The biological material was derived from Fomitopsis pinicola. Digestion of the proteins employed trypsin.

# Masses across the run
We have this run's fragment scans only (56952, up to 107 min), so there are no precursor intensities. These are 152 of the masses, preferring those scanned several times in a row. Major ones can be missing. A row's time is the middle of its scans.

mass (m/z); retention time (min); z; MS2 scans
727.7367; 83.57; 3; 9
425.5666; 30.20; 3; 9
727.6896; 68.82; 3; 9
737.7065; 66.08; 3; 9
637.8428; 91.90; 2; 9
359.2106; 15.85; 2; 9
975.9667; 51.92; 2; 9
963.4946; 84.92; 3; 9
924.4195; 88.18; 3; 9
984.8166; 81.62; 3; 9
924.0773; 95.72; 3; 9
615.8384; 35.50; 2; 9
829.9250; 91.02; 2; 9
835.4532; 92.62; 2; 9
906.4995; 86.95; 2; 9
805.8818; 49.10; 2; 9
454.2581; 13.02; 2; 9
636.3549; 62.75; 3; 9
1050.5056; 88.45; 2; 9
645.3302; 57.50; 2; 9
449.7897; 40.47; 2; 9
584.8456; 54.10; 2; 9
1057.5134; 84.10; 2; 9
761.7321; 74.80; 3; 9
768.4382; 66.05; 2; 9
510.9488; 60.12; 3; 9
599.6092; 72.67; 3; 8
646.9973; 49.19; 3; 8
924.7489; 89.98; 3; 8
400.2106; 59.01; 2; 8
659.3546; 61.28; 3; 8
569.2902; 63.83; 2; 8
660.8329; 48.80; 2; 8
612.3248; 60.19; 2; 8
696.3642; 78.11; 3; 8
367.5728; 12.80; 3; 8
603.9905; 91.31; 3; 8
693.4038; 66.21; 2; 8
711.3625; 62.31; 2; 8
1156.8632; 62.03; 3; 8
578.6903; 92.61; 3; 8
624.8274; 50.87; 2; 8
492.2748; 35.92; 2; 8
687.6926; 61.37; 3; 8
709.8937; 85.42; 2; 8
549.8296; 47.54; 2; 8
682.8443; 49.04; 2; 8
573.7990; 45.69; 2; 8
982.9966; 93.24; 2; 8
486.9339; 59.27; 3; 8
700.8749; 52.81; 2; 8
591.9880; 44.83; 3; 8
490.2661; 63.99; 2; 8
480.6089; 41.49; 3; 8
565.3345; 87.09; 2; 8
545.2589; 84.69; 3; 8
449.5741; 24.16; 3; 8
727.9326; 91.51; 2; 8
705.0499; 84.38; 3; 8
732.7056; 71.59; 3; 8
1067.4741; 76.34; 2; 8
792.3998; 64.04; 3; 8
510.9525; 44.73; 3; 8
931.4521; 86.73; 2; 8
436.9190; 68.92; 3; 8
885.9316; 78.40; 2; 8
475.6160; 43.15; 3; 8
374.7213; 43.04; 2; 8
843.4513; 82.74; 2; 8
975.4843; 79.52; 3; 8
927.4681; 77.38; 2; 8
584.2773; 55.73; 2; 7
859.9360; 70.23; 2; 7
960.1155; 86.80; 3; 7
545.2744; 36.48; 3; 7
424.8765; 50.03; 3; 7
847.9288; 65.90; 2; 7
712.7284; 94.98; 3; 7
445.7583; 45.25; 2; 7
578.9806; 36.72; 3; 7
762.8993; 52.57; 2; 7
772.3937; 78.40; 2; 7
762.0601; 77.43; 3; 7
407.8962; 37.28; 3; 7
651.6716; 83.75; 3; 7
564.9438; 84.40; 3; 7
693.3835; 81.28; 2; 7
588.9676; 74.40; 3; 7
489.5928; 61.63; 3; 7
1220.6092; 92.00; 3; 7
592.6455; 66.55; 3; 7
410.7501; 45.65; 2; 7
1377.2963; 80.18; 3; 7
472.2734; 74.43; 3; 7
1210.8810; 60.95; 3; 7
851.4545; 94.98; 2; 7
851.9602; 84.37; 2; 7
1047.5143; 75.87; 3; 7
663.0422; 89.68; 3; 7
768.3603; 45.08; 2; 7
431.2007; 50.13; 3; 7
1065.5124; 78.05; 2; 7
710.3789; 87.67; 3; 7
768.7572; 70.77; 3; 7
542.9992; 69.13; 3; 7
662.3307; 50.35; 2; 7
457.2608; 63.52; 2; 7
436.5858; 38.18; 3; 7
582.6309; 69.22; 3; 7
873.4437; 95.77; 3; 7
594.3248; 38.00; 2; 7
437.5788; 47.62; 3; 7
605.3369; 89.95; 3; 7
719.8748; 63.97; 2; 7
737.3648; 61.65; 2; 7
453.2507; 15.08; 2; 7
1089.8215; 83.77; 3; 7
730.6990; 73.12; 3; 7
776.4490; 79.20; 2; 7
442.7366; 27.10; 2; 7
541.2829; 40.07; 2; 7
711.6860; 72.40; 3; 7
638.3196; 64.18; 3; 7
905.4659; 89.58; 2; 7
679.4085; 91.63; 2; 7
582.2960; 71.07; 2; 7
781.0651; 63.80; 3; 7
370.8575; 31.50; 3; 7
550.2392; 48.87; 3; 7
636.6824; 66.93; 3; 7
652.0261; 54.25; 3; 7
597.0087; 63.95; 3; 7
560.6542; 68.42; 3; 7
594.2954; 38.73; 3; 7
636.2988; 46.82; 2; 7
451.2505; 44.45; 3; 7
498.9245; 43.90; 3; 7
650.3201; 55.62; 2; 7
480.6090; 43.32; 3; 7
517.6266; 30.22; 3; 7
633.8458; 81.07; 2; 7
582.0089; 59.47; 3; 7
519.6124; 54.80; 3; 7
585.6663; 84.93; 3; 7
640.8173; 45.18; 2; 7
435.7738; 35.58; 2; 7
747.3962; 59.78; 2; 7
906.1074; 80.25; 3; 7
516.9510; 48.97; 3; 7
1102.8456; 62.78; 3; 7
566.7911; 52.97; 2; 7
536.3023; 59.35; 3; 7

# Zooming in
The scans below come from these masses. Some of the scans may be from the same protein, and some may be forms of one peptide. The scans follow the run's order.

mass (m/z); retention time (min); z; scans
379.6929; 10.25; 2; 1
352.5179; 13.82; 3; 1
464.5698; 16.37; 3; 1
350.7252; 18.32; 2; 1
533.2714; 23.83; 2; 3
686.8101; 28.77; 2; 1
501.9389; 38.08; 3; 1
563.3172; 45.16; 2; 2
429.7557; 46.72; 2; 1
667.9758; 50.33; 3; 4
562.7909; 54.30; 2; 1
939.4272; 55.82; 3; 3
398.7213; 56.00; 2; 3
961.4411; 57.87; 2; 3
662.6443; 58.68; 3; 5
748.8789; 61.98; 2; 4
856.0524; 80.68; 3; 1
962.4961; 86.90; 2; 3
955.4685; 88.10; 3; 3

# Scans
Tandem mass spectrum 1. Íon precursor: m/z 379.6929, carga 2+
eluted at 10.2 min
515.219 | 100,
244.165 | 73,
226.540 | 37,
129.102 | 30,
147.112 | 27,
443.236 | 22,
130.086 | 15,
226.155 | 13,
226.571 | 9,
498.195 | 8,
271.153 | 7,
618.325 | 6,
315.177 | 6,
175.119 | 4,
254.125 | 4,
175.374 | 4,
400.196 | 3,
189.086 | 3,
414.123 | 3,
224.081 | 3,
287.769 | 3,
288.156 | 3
Peptide: ATNGGNPK 0.60 or another sequence or form 0.40
Assignments:
| m/z | ion |
|---|---|
| 129.102 | y1-H2O |
| 130.086 | y1-NH3 |
| 147.112 | y1 |
| 226.155 | y2-H2O |
| 244.165 | y2 |
| 498.195 | b6-NH3 |
| 515.219 | b6 |

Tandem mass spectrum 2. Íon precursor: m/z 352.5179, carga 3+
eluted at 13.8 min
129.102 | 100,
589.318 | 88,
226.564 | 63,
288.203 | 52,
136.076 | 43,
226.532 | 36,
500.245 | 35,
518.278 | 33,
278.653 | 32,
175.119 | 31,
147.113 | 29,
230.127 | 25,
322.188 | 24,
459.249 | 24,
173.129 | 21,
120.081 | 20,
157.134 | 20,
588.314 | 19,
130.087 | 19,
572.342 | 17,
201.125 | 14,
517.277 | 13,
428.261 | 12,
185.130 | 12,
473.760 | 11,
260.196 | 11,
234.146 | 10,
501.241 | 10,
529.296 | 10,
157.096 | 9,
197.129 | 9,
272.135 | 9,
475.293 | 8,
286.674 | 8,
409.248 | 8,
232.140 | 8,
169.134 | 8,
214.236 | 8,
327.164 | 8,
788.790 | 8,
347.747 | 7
Peptide: LDRDPHFR 0.70 or another sequence or form 0.30
Assignments:
| m/z | ion |
|---|---|
| 120.081 | immonium F |
| 175.119 | y1 |
| 201.125 | a2 |
| 230.127 | y3^2 |
| 278.653 | y4^2 |
| 322.188 | y2 |
| 327.164 | y5-H2O^2 |
| 459.249 | y3 |
| 500.245 | b4 |

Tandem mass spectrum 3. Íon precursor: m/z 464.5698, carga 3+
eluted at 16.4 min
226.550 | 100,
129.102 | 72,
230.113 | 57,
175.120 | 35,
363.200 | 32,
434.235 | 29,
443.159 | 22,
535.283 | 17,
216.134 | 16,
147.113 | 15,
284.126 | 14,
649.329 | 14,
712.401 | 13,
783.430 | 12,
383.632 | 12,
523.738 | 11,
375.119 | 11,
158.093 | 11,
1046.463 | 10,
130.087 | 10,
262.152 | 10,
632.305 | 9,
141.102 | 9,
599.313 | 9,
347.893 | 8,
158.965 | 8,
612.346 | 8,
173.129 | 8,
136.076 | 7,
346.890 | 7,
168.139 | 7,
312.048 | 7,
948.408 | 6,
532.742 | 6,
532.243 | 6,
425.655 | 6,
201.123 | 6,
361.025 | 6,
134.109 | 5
Peptide: LSKPADMNTATSR 0.99
Assignments:
| m/z | ion |
|---|---|
| 158.093 | y1-NH3 |
| 173.129 | a2 |
| 175.120 | y1 |
| 201.123 | b2 |
| 262.152 | y2 |
| 284.126 | internal PAD |
| 363.200 | y3 |
| 434.235 | y4 |
| 523.738 | y10-NH3^2 |
| 532.243 | y10^2 |
| 532.742 | y10^2 M+1 |
| 535.283 | y5 |
| 612.346 | b6 |
| 632.305 | y6-NH3 |
| 649.329 | y6 |
| 948.408 | y9-H2O |
| 1046.463 | y10-NH3 |

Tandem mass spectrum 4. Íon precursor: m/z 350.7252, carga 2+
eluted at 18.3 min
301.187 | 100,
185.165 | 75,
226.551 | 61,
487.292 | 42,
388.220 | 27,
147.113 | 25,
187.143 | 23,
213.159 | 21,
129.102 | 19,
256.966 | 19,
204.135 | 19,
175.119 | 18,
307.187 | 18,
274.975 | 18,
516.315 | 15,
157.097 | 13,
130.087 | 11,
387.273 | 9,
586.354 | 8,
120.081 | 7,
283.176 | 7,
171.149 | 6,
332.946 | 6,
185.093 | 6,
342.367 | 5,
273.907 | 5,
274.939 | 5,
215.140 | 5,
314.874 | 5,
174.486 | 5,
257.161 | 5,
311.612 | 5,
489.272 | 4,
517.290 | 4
Peptide: LVVSPGK as its M+1 isotope 0.99
Assignments:
| m/z | ion |
|---|---|
| 129.102 | y1-H2O |
| 130.087 | y1-NH3 |
| 147.113 | y1 |
| 157.097 | internal SP-CO |
| 185.093 | internal SP |
| 185.165 | a2 |
| 204.135 | y2 |
| 213.159 | b2 |
| 283.176 | y3-H2O |
| 301.187 | y3 |
| 388.220 | y4 |
| 487.292 | y5 |
| 586.354 | y6 |

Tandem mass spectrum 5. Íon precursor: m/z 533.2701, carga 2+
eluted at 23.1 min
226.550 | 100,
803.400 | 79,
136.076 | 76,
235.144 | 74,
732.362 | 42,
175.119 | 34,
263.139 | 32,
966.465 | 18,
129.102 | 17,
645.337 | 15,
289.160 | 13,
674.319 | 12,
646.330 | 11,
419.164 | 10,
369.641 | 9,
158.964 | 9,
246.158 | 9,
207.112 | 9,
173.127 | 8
Peptide: VYASLGGENR 0.99
Assignments:
| m/z | ion |
|---|---|
| 136.076 | immonium Y |
| 175.119 | y1 |
| 235.144 | a2 |
| 263.139 | b2 |
| 289.160 | y2 |
| 645.337 | y6 |
| 732.362 | y7 |
| 803.400 | y8 |
| 966.465 | y9 |

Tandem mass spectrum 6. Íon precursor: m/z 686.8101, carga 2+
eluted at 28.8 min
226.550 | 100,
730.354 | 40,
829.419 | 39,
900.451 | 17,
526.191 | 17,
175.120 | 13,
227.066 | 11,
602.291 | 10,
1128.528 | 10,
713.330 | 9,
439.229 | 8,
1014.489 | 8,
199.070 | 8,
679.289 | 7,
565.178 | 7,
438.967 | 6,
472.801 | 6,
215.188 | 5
Peptide: EDGGNAVQYTYR 0.99
Assignments:
| m/z | ion |
|---|---|
| 175.120 | y1 |
| 227.066 | b2-H2O |
| 439.229 | y3 |
| 526.191 | b6-H2O |
| 602.291 | y4 |
| 713.330 | y5-NH3 |
| 730.354 | y5 |
| 829.419 | y6 |
| 900.451 | y7 |
| 1014.489 | y8 |
| 1128.528 | y10 |

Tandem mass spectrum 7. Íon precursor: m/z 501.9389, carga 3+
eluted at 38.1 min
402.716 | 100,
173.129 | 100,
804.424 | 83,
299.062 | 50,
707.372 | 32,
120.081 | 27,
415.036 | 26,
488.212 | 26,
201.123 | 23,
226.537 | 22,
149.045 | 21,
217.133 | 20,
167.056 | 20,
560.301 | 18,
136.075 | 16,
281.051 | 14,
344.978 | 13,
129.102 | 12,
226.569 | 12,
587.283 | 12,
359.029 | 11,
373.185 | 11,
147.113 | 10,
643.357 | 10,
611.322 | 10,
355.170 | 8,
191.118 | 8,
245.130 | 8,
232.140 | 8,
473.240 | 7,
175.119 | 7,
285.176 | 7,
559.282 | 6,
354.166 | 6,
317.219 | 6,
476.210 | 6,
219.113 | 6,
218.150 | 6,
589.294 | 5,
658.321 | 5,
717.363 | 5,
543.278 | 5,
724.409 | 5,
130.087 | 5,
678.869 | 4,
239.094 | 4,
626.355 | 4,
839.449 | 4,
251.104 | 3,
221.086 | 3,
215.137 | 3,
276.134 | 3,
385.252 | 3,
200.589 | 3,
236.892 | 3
Peptide: TVSPAMAMIIDRAK 0.60 or MIQRLTAEVENAK as its M+1 isotope 0.10 or another sequence or form 0.30
Assignments for the leading candidate:
| m/z | ion |
|---|---|
| 129.102 | y1-H2O |
| 130.087 | y1-NH3 |
| 147.113 | y1 |
| 173.129 | a2 |
| 201.123 | b2 |
| 218.150 | y2 |
| 473.240 | internal MIID |
| 560.301 | y10^2 |
| 587.283 | b6 |
| 658.321 | b7 |

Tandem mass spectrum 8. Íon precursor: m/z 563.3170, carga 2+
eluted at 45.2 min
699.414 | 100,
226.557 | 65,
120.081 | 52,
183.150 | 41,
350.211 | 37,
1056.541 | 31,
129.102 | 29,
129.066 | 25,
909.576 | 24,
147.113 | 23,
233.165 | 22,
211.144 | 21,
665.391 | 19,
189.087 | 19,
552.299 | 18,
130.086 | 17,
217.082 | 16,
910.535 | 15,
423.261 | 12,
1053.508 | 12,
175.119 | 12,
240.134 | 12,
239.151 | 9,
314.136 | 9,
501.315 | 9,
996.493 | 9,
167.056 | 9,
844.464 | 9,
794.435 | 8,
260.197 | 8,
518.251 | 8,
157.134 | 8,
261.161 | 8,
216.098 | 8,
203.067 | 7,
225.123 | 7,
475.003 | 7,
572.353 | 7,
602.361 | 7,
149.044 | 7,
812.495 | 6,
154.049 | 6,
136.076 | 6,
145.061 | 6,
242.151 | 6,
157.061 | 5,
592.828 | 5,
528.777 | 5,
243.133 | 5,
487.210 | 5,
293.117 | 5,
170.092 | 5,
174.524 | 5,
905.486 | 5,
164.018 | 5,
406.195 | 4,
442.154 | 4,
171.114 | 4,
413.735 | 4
Peptide: SEPLPTGGVLR 0.99
Assignments:
| m/z | ion |
|---|---|
| 175.119 | y1 |
| 189.087 | a2 |
| 217.082 | b2 |
| 314.136 | b3 |
| 350.211 | y7^2 |
| 501.315 | y5 |
| 602.361 | y6 |
| 699.414 | y7 |
| 812.495 | y8 |
Another precursor seems to contribute: AGSDELEYLK (2+, m/z 562.78): b2 129.066, y1 147.113, b3 216.098, y2 260.197, y3 423.261, y4 552.299, y5 665.391, y6 794.435, y8 996.493, y9 1053.508

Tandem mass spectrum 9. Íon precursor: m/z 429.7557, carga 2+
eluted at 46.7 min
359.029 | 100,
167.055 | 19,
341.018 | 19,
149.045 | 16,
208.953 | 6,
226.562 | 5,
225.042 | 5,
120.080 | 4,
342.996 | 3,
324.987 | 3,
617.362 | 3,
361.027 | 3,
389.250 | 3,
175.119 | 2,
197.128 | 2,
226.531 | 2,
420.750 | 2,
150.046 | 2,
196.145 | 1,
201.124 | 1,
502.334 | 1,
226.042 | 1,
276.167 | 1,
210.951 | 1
Peptide: QLDLLTR 0.90
Assignments:
| m/z | ion |
|---|---|
| 175.119 | y1 |
| 276.167 | y2 |
| 389.250 | y3 |
| 420.750 | prec-H2O^2 |
| 502.334 | y4 |
| 617.362 | y5 |

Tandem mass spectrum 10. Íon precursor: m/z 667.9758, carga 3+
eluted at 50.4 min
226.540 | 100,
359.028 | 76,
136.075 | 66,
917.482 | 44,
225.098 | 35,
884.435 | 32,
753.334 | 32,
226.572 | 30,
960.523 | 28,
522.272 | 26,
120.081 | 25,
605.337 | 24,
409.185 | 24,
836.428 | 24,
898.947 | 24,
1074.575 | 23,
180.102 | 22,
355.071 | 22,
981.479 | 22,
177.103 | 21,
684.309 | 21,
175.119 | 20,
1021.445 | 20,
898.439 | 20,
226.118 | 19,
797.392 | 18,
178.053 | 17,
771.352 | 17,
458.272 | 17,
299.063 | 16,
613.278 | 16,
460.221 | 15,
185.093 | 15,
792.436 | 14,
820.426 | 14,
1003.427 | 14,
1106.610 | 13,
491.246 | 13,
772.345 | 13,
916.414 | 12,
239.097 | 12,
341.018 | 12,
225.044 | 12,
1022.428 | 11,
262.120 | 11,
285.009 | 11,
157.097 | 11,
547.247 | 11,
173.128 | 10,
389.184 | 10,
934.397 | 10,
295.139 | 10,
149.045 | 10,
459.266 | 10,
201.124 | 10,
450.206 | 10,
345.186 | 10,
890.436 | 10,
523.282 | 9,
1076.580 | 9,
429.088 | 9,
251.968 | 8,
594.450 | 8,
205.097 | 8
Peptide: SHPQYASYSPSQFISM[Oxidation]R 0.99
Assignments:
| m/z | ion |
|---|---|
| 120.081 | immonium F |
| 136.075 | immonium Y |
| 175.119 | y1 |
| 205.097 | y3^2 |
| 225.098 | b2 |
| 345.186 | y3-CH4SO |
| 389.184 | internal PQY |
| 409.185 | y3 |
| 450.206 | b4 |
| 458.272 | y4-CH4SO |
| 460.221 | internal PQYA |
| 491.246 | y8^2 |
| 522.272 | y4 |
| 547.247 | internal PQYAS |
| 605.337 | y5-CH4SO |
| 613.278 | b5 |
| 684.309 | b6 |
| 753.334 | b7-H2O |
| 771.352 | b7 |
| 797.392 | y6 |
| 820.426 | y7-CH4SO |
| 884.435 | y7 |
| 917.482 | y8-CH4SO |
| 934.397 | b8 |
| 981.479 | y8 |
| 1003.427 | b9-H2O |
| 1021.445 | b9 |

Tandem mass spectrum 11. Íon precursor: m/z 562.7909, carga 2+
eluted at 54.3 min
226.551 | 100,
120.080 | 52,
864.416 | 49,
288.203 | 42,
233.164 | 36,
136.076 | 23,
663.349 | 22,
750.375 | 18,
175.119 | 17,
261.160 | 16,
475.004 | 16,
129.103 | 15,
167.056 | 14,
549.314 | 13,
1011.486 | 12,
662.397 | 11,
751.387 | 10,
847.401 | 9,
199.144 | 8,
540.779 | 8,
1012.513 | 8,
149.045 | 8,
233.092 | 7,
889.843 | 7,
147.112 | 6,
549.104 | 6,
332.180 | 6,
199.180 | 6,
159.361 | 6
Peptide: IFNSPYDIR 0.99
Assignments:
| m/z | ion |
|---|---|
| 120.080 | immonium F |
| 136.076 | immonium Y |
| 175.119 | y1 |
| 233.164 | a2 |
| 261.160 | b2 |
| 288.203 | y2 |
| 332.180 | y5^2 |
| 663.349 | y5 |
| 750.375 | y6 |
| 847.401 | y7-NH3 |
| 864.416 | y7 |
| 1011.486 | y8 |

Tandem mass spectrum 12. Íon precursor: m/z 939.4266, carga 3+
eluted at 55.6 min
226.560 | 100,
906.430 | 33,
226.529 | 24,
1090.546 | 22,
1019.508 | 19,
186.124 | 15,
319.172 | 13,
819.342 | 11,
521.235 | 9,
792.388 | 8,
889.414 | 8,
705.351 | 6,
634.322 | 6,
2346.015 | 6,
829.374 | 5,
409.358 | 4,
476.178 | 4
Peptide: NVM[Oxidation]DYGAKGDGVTDDTAAINSAISDGSR 0.90
Assignments:
| m/z | ion |
|---|---|
| 186.124 | a2 |
| 319.172 | y3 |
| 476.178 | b4 |
| 521.235 | y5 |
| 634.322 | y6 |
| 705.351 | y7 |
| 792.388 | y8 |
| 819.342 | b16-H2O^2 |
| 889.414 | y9-NH3 |
| 906.430 | y9 |
| 1019.508 | y10 |
| 1090.546 | y11 |

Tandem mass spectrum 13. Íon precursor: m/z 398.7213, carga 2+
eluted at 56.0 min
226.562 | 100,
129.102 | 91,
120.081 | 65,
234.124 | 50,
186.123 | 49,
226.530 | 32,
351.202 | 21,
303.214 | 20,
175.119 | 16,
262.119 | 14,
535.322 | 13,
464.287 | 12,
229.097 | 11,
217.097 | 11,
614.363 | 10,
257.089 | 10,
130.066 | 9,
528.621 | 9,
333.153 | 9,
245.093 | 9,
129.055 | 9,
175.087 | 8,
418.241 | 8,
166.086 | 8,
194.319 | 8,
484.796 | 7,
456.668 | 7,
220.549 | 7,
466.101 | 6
Peptide: NFAIGKF 0.95
Assignments:
| m/z | ion |
|---|---|
| 120.081 | immonium F |
| 166.086 | y1 |
| 234.124 | a2 |
| 245.093 | b2-NH3 |
| 262.119 | b2 |
| 333.153 | b3 |
| 351.202 | y3 |
| 464.287 | y4 |
| 535.322 | y5 |

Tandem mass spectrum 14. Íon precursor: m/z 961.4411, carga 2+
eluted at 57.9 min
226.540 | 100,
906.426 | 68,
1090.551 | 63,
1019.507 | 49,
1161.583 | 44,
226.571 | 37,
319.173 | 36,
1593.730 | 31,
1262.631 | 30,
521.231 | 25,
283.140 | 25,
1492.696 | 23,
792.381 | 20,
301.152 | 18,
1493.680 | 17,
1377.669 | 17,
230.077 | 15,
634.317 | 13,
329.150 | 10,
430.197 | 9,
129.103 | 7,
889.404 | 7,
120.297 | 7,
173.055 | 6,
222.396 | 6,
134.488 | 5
Against scan 12, the neutral mass is about 894.39 Da lighter. Recurring here: that scan's y3, y5, y6, y8, y9, y10 and y11.
Peptide: GDGVTDDTAAINSAISDGSR 0.99
Assignments:
| m/z | ion |
|---|---|
| 173.055 | b2 |
| 230.077 | b3 |
| 301.152 | a4 |
| 319.173 | y3 |
| 329.150 | b4 |
| 430.197 | b5 |
| 521.231 | y5 |
| 634.317 | y6 |
| 792.381 | y8 |
| 889.404 | y9-NH3 |
| 906.426 | y9 |
| 1019.507 | y10 |
| 1090.551 | y11 |
| 1161.583 | y12 |
| 1262.631 | y13 |
| 1377.669 | y14 |
| 1492.696 | y15 |
| 1593.730 | y16 |

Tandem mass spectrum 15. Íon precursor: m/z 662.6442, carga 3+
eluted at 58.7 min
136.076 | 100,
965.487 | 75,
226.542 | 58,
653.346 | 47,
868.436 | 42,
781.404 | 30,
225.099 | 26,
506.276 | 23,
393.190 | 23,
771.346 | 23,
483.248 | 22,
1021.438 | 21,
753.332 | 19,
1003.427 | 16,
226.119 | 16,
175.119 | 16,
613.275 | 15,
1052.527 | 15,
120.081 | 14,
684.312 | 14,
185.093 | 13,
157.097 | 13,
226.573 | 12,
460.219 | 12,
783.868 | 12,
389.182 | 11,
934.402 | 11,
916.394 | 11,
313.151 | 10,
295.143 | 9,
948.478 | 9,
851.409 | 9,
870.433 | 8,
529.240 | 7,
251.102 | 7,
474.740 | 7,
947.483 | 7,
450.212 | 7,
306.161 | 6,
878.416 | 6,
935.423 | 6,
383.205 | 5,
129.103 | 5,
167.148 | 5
Relative to scan 10, the neutral mass is about 15.99 Da lighter. Shared peaks include that scan's b2, b4, b5, b6, b7, b8, b9 and y1. Moved by the same mass: scan 10's y3 to 393.190, y4 to 506.276, y6 to 781.404, y7 to 868.436, y8 to 965.487.
Peptide: SHPQYASYSPSQFISMR 0.99
Assignments:
| m/z | ion |
|---|---|
| 120.081 | immonium F |
| 136.076 | immonium Y |
| 157.097 | internal SP-CO |
| 175.119 | y1 |
| 185.093 | internal SP |
| 225.099 | b2 |
| 226.119 | internal PQ |
| 251.102 | internal SY |
| 295.143 | internal PSQ-H2O |
| 306.161 | y2 |
| 313.151 | internal PSQ |
| 389.182 | internal PQY |
| 393.190 | y3 |
| 450.212 | b4 |
| 460.219 | internal PQYA |
| 474.740 | y8-NH3^2 |
| 483.248 | y8^2 |
| 506.276 | y4 |
| 613.275 | b5 |
| 653.346 | y5 |
| 684.312 | b6 |
| 753.332 | b7-H2O |
| 771.346 | b7 |
| 781.404 | y6 |
| 851.409 | y7-NH3 |
| 868.436 | y7 |
| 916.394 | b8-H2O |
| 934.402 | b8 |
| 947.483 | y8-H2O |
| 965.487 | y8 |
| 1003.427 | b9-H2O |
| 1021.438 | b9 |
| 1052.527 | y9 |

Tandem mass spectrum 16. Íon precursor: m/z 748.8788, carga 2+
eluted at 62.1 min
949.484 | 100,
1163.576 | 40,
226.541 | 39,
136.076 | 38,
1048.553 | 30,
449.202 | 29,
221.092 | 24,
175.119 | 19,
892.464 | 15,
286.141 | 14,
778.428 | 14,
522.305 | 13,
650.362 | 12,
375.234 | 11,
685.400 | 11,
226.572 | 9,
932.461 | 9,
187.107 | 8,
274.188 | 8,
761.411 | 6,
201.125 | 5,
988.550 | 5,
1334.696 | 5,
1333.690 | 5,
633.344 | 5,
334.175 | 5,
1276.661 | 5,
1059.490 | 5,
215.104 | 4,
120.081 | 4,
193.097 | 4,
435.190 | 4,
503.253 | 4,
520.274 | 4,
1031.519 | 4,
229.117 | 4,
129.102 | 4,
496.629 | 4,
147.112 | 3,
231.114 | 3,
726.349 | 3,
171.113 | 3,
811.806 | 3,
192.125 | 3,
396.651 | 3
Peptide: YGLDVGNQQFTVR 0.99
Assignments:
| m/z | ion |
|---|---|
| 120.081 | immonium F |
| 136.076 | immonium Y |
| 171.113 | internal GL |
| 175.119 | y1 |
| 187.107 | internal DV-CO |
| 193.097 | a2 |
| 201.125 | internal TV |
| 215.104 | internal DV |
| 221.092 | b2 |
| 229.117 | internal LD |
| 274.188 | y2 |
| 286.141 | internal GLD |
| 334.175 | b3 |
| 375.234 | y3 |
| 449.202 | b4 |
| 522.305 | y4 |
| 633.344 | y5-NH3 |
| 650.362 | y5 |
| 778.428 | y6 |
| 892.464 | y7 |
| 932.461 | y8-NH3 |
| 949.484 | y8 |
| 1031.519 | y9-NH3 |
| 1048.553 | y9 |
| 1163.576 | y10 |
| 1276.661 | y11 |
| 1333.690 | y12 |
| 1334.696 | y12 M+1 |

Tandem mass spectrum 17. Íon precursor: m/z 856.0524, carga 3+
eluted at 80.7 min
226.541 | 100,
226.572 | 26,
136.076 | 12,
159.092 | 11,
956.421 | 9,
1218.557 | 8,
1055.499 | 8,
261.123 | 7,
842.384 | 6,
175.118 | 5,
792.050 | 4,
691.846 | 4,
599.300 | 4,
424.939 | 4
Peptide: PYIPNDYGNQWYVNQDNFYR 0.90
Assignments:
| m/z | ion |
|---|---|
| 136.076 | immonium Y |
| 159.092 | immonium W |
| 175.118 | y1 |
| 261.123 | b2 |
| 599.300 | y4 |
| 842.384 | y6 |
| 956.421 | y7 |
| 1055.499 | y8 |
| 1218.557 | y9 |

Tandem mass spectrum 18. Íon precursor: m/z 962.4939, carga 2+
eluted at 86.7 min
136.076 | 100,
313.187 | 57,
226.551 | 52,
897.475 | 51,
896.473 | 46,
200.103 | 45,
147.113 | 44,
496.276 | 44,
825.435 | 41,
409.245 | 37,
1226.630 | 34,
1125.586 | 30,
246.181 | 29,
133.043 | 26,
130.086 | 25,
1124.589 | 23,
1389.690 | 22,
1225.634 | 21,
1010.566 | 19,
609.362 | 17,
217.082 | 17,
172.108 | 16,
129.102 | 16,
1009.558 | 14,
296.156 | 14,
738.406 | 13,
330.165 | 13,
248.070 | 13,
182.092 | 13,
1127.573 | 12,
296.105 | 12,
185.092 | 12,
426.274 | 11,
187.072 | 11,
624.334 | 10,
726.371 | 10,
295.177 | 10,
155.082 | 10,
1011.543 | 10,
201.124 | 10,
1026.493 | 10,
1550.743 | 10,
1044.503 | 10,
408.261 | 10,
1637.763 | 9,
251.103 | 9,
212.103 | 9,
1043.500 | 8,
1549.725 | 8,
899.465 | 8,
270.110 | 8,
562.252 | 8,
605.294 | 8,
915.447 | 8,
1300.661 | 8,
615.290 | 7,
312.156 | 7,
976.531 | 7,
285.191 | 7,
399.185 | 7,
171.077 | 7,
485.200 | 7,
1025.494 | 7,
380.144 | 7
Peptide: none found

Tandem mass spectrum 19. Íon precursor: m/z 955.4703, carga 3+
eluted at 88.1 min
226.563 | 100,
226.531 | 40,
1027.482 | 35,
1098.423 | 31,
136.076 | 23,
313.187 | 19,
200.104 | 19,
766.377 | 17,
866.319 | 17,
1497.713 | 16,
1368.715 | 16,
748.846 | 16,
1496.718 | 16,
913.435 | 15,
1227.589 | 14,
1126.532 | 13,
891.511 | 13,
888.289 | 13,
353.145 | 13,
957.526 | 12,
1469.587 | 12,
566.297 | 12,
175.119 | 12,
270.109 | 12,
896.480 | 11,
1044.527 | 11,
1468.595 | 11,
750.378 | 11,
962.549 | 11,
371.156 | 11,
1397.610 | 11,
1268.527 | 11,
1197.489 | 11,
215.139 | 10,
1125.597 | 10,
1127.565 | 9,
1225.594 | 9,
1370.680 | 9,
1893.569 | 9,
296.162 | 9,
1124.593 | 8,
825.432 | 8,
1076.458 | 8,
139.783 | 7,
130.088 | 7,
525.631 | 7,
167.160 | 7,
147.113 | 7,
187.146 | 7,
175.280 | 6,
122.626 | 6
Peptide: VLSPHLLMAYGGEPGDTVNFAEYVER 0.90
Assignments:
| m/z | ion |
|---|---|
| 136.076 | immonium Y |
| 175.119 | y1 |
| 270.109 | internal PGD |
| 371.156 | internal PGDT |
| 566.297 | y4 |
| 748.846 | y13^2 |
| 766.377 | y6 |
| 891.511 | b8 |
| 913.435 | y7 |
| 962.549 | b9 |
| 1027.482 | y8 |
| 1125.597 | b10 |
| 1126.532 | y9 |
| 1225.594 | y22-H2O^2 |
| 1227.589 | y10 |
| 1368.715 | b13 |
| 1496.718 | y13 |
| 1497.713 | y13 M+1 |

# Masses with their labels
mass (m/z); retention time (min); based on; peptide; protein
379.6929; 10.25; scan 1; ATNGGNPK (uncertain); Uncharacterized protein (S8E459), if the peptide is right
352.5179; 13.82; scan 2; LDRDPHFR (uncertain); Uncharacterized protein (S8E459), if the peptide is right
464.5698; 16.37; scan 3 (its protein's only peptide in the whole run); LSKPADMNTATSR; PRA1 family protein (S8F802) (rests on one peptide)
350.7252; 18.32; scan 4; LVVSPGK as its M+1 isotope; Proteasome subunit beta (S8FPX2)
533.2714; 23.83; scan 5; VYASLGGENR; Transmembrane 9 superfamily member (S8G442)
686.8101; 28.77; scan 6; EDGGNAVQYTYR; Transmembrane 9 superfamily member (S8G442)
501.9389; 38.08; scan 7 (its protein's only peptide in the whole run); TVSPAMAMIIDRAK (uncertain); Uncharacterized protein (S8EIS6), if the peptide is right (rests on one peptide)
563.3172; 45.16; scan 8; SEPLPTGGVLR; Uncharacterized protein (S8E459)
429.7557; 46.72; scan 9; QLDLLTR; Uncharacterized protein (S8E459)
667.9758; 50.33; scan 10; SHPQYASYSPSQFISM[Oxidation]R; Rhamnogalacturonase A/B/Epimerase-like pectate lyase domain-containing protein (S8G2E8)
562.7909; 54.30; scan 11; IFNSPYDIR; Transmembrane 9 superfamily member (S8G442)
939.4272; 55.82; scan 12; NVM[Oxidation]DYGAKGDGVTDDTAAINSAISDGSR; Rhamnogalacturonase A/B/Epimerase-like pectate lyase domain-containing protein (S8G2E8)
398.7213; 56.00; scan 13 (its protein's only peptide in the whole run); NFAIGKF; C-8 sterol isomerase (S8EFZ8) (rests on one peptide)
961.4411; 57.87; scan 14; GDGVTDDTAAINSAISDGSR; Rhamnogalacturonase A/B/Epimerase-like pectate lyase domain-containing protein (S8G2E8)
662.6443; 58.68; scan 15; SHPQYASYSPSQFISMR; Rhamnogalacturonase A/B/Epimerase-like pectate lyase domain-containing protein (S8G2E8)
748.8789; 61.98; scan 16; YGLDVGNQQFTVR; Rhamnogalacturonase A/B/Epimerase-like pectate lyase domain-containing protein (S8G2E8)
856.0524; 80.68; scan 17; PYIPNDYGNQWYVNQDNFYR; Rhamnogalacturonase A/B/Epimerase-like pectate lyase domain-containing protein (S8G2E8)
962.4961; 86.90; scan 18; no label; -
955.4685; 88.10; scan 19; VLSPHLLMAYGGEPGDTVNFAEYVER; Proteasome subunit beta (S8FPX2)

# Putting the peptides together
- Scans 4 and 19: 2 peptides of Proteasome subunit beta (FOMPIDRAFT_150898, S8FPX2, Fomitopsis schrenkii). These scans cover residues 37-62 and 172-178 of its 194 residues.
- Scans 5, 6 and 11: 3 peptides of Transmembrane 9 superfamily member (FOMPIDRAFT_136826, S8G442, Fomitopsis schrenkii). These scans cover residues 98-106, 234-245 and 392-401 of its 634 residues.
- Scans 8 and 9: 2 peptides of Uncharacterized protein (FOMPIDRAFT_97689, S8E459, Fomitopsis schrenkii). These scans cover residues 608-614 and 704-714 of its 1097 residues. Scans 1 and 2 may belong here too.
- Scans 10, 12, 14, 15, 16 and 17: 5 peptides of Rhamnogalacturonase A/B/Epimerase-like pectate lyase domain-containing protein (FOMPIDRAFT_38604, S8G2E8, Fomitopsis schrenkii). These scans cover residues 67-94, 156-175, 244-256 and 406-422 of its 782 residues.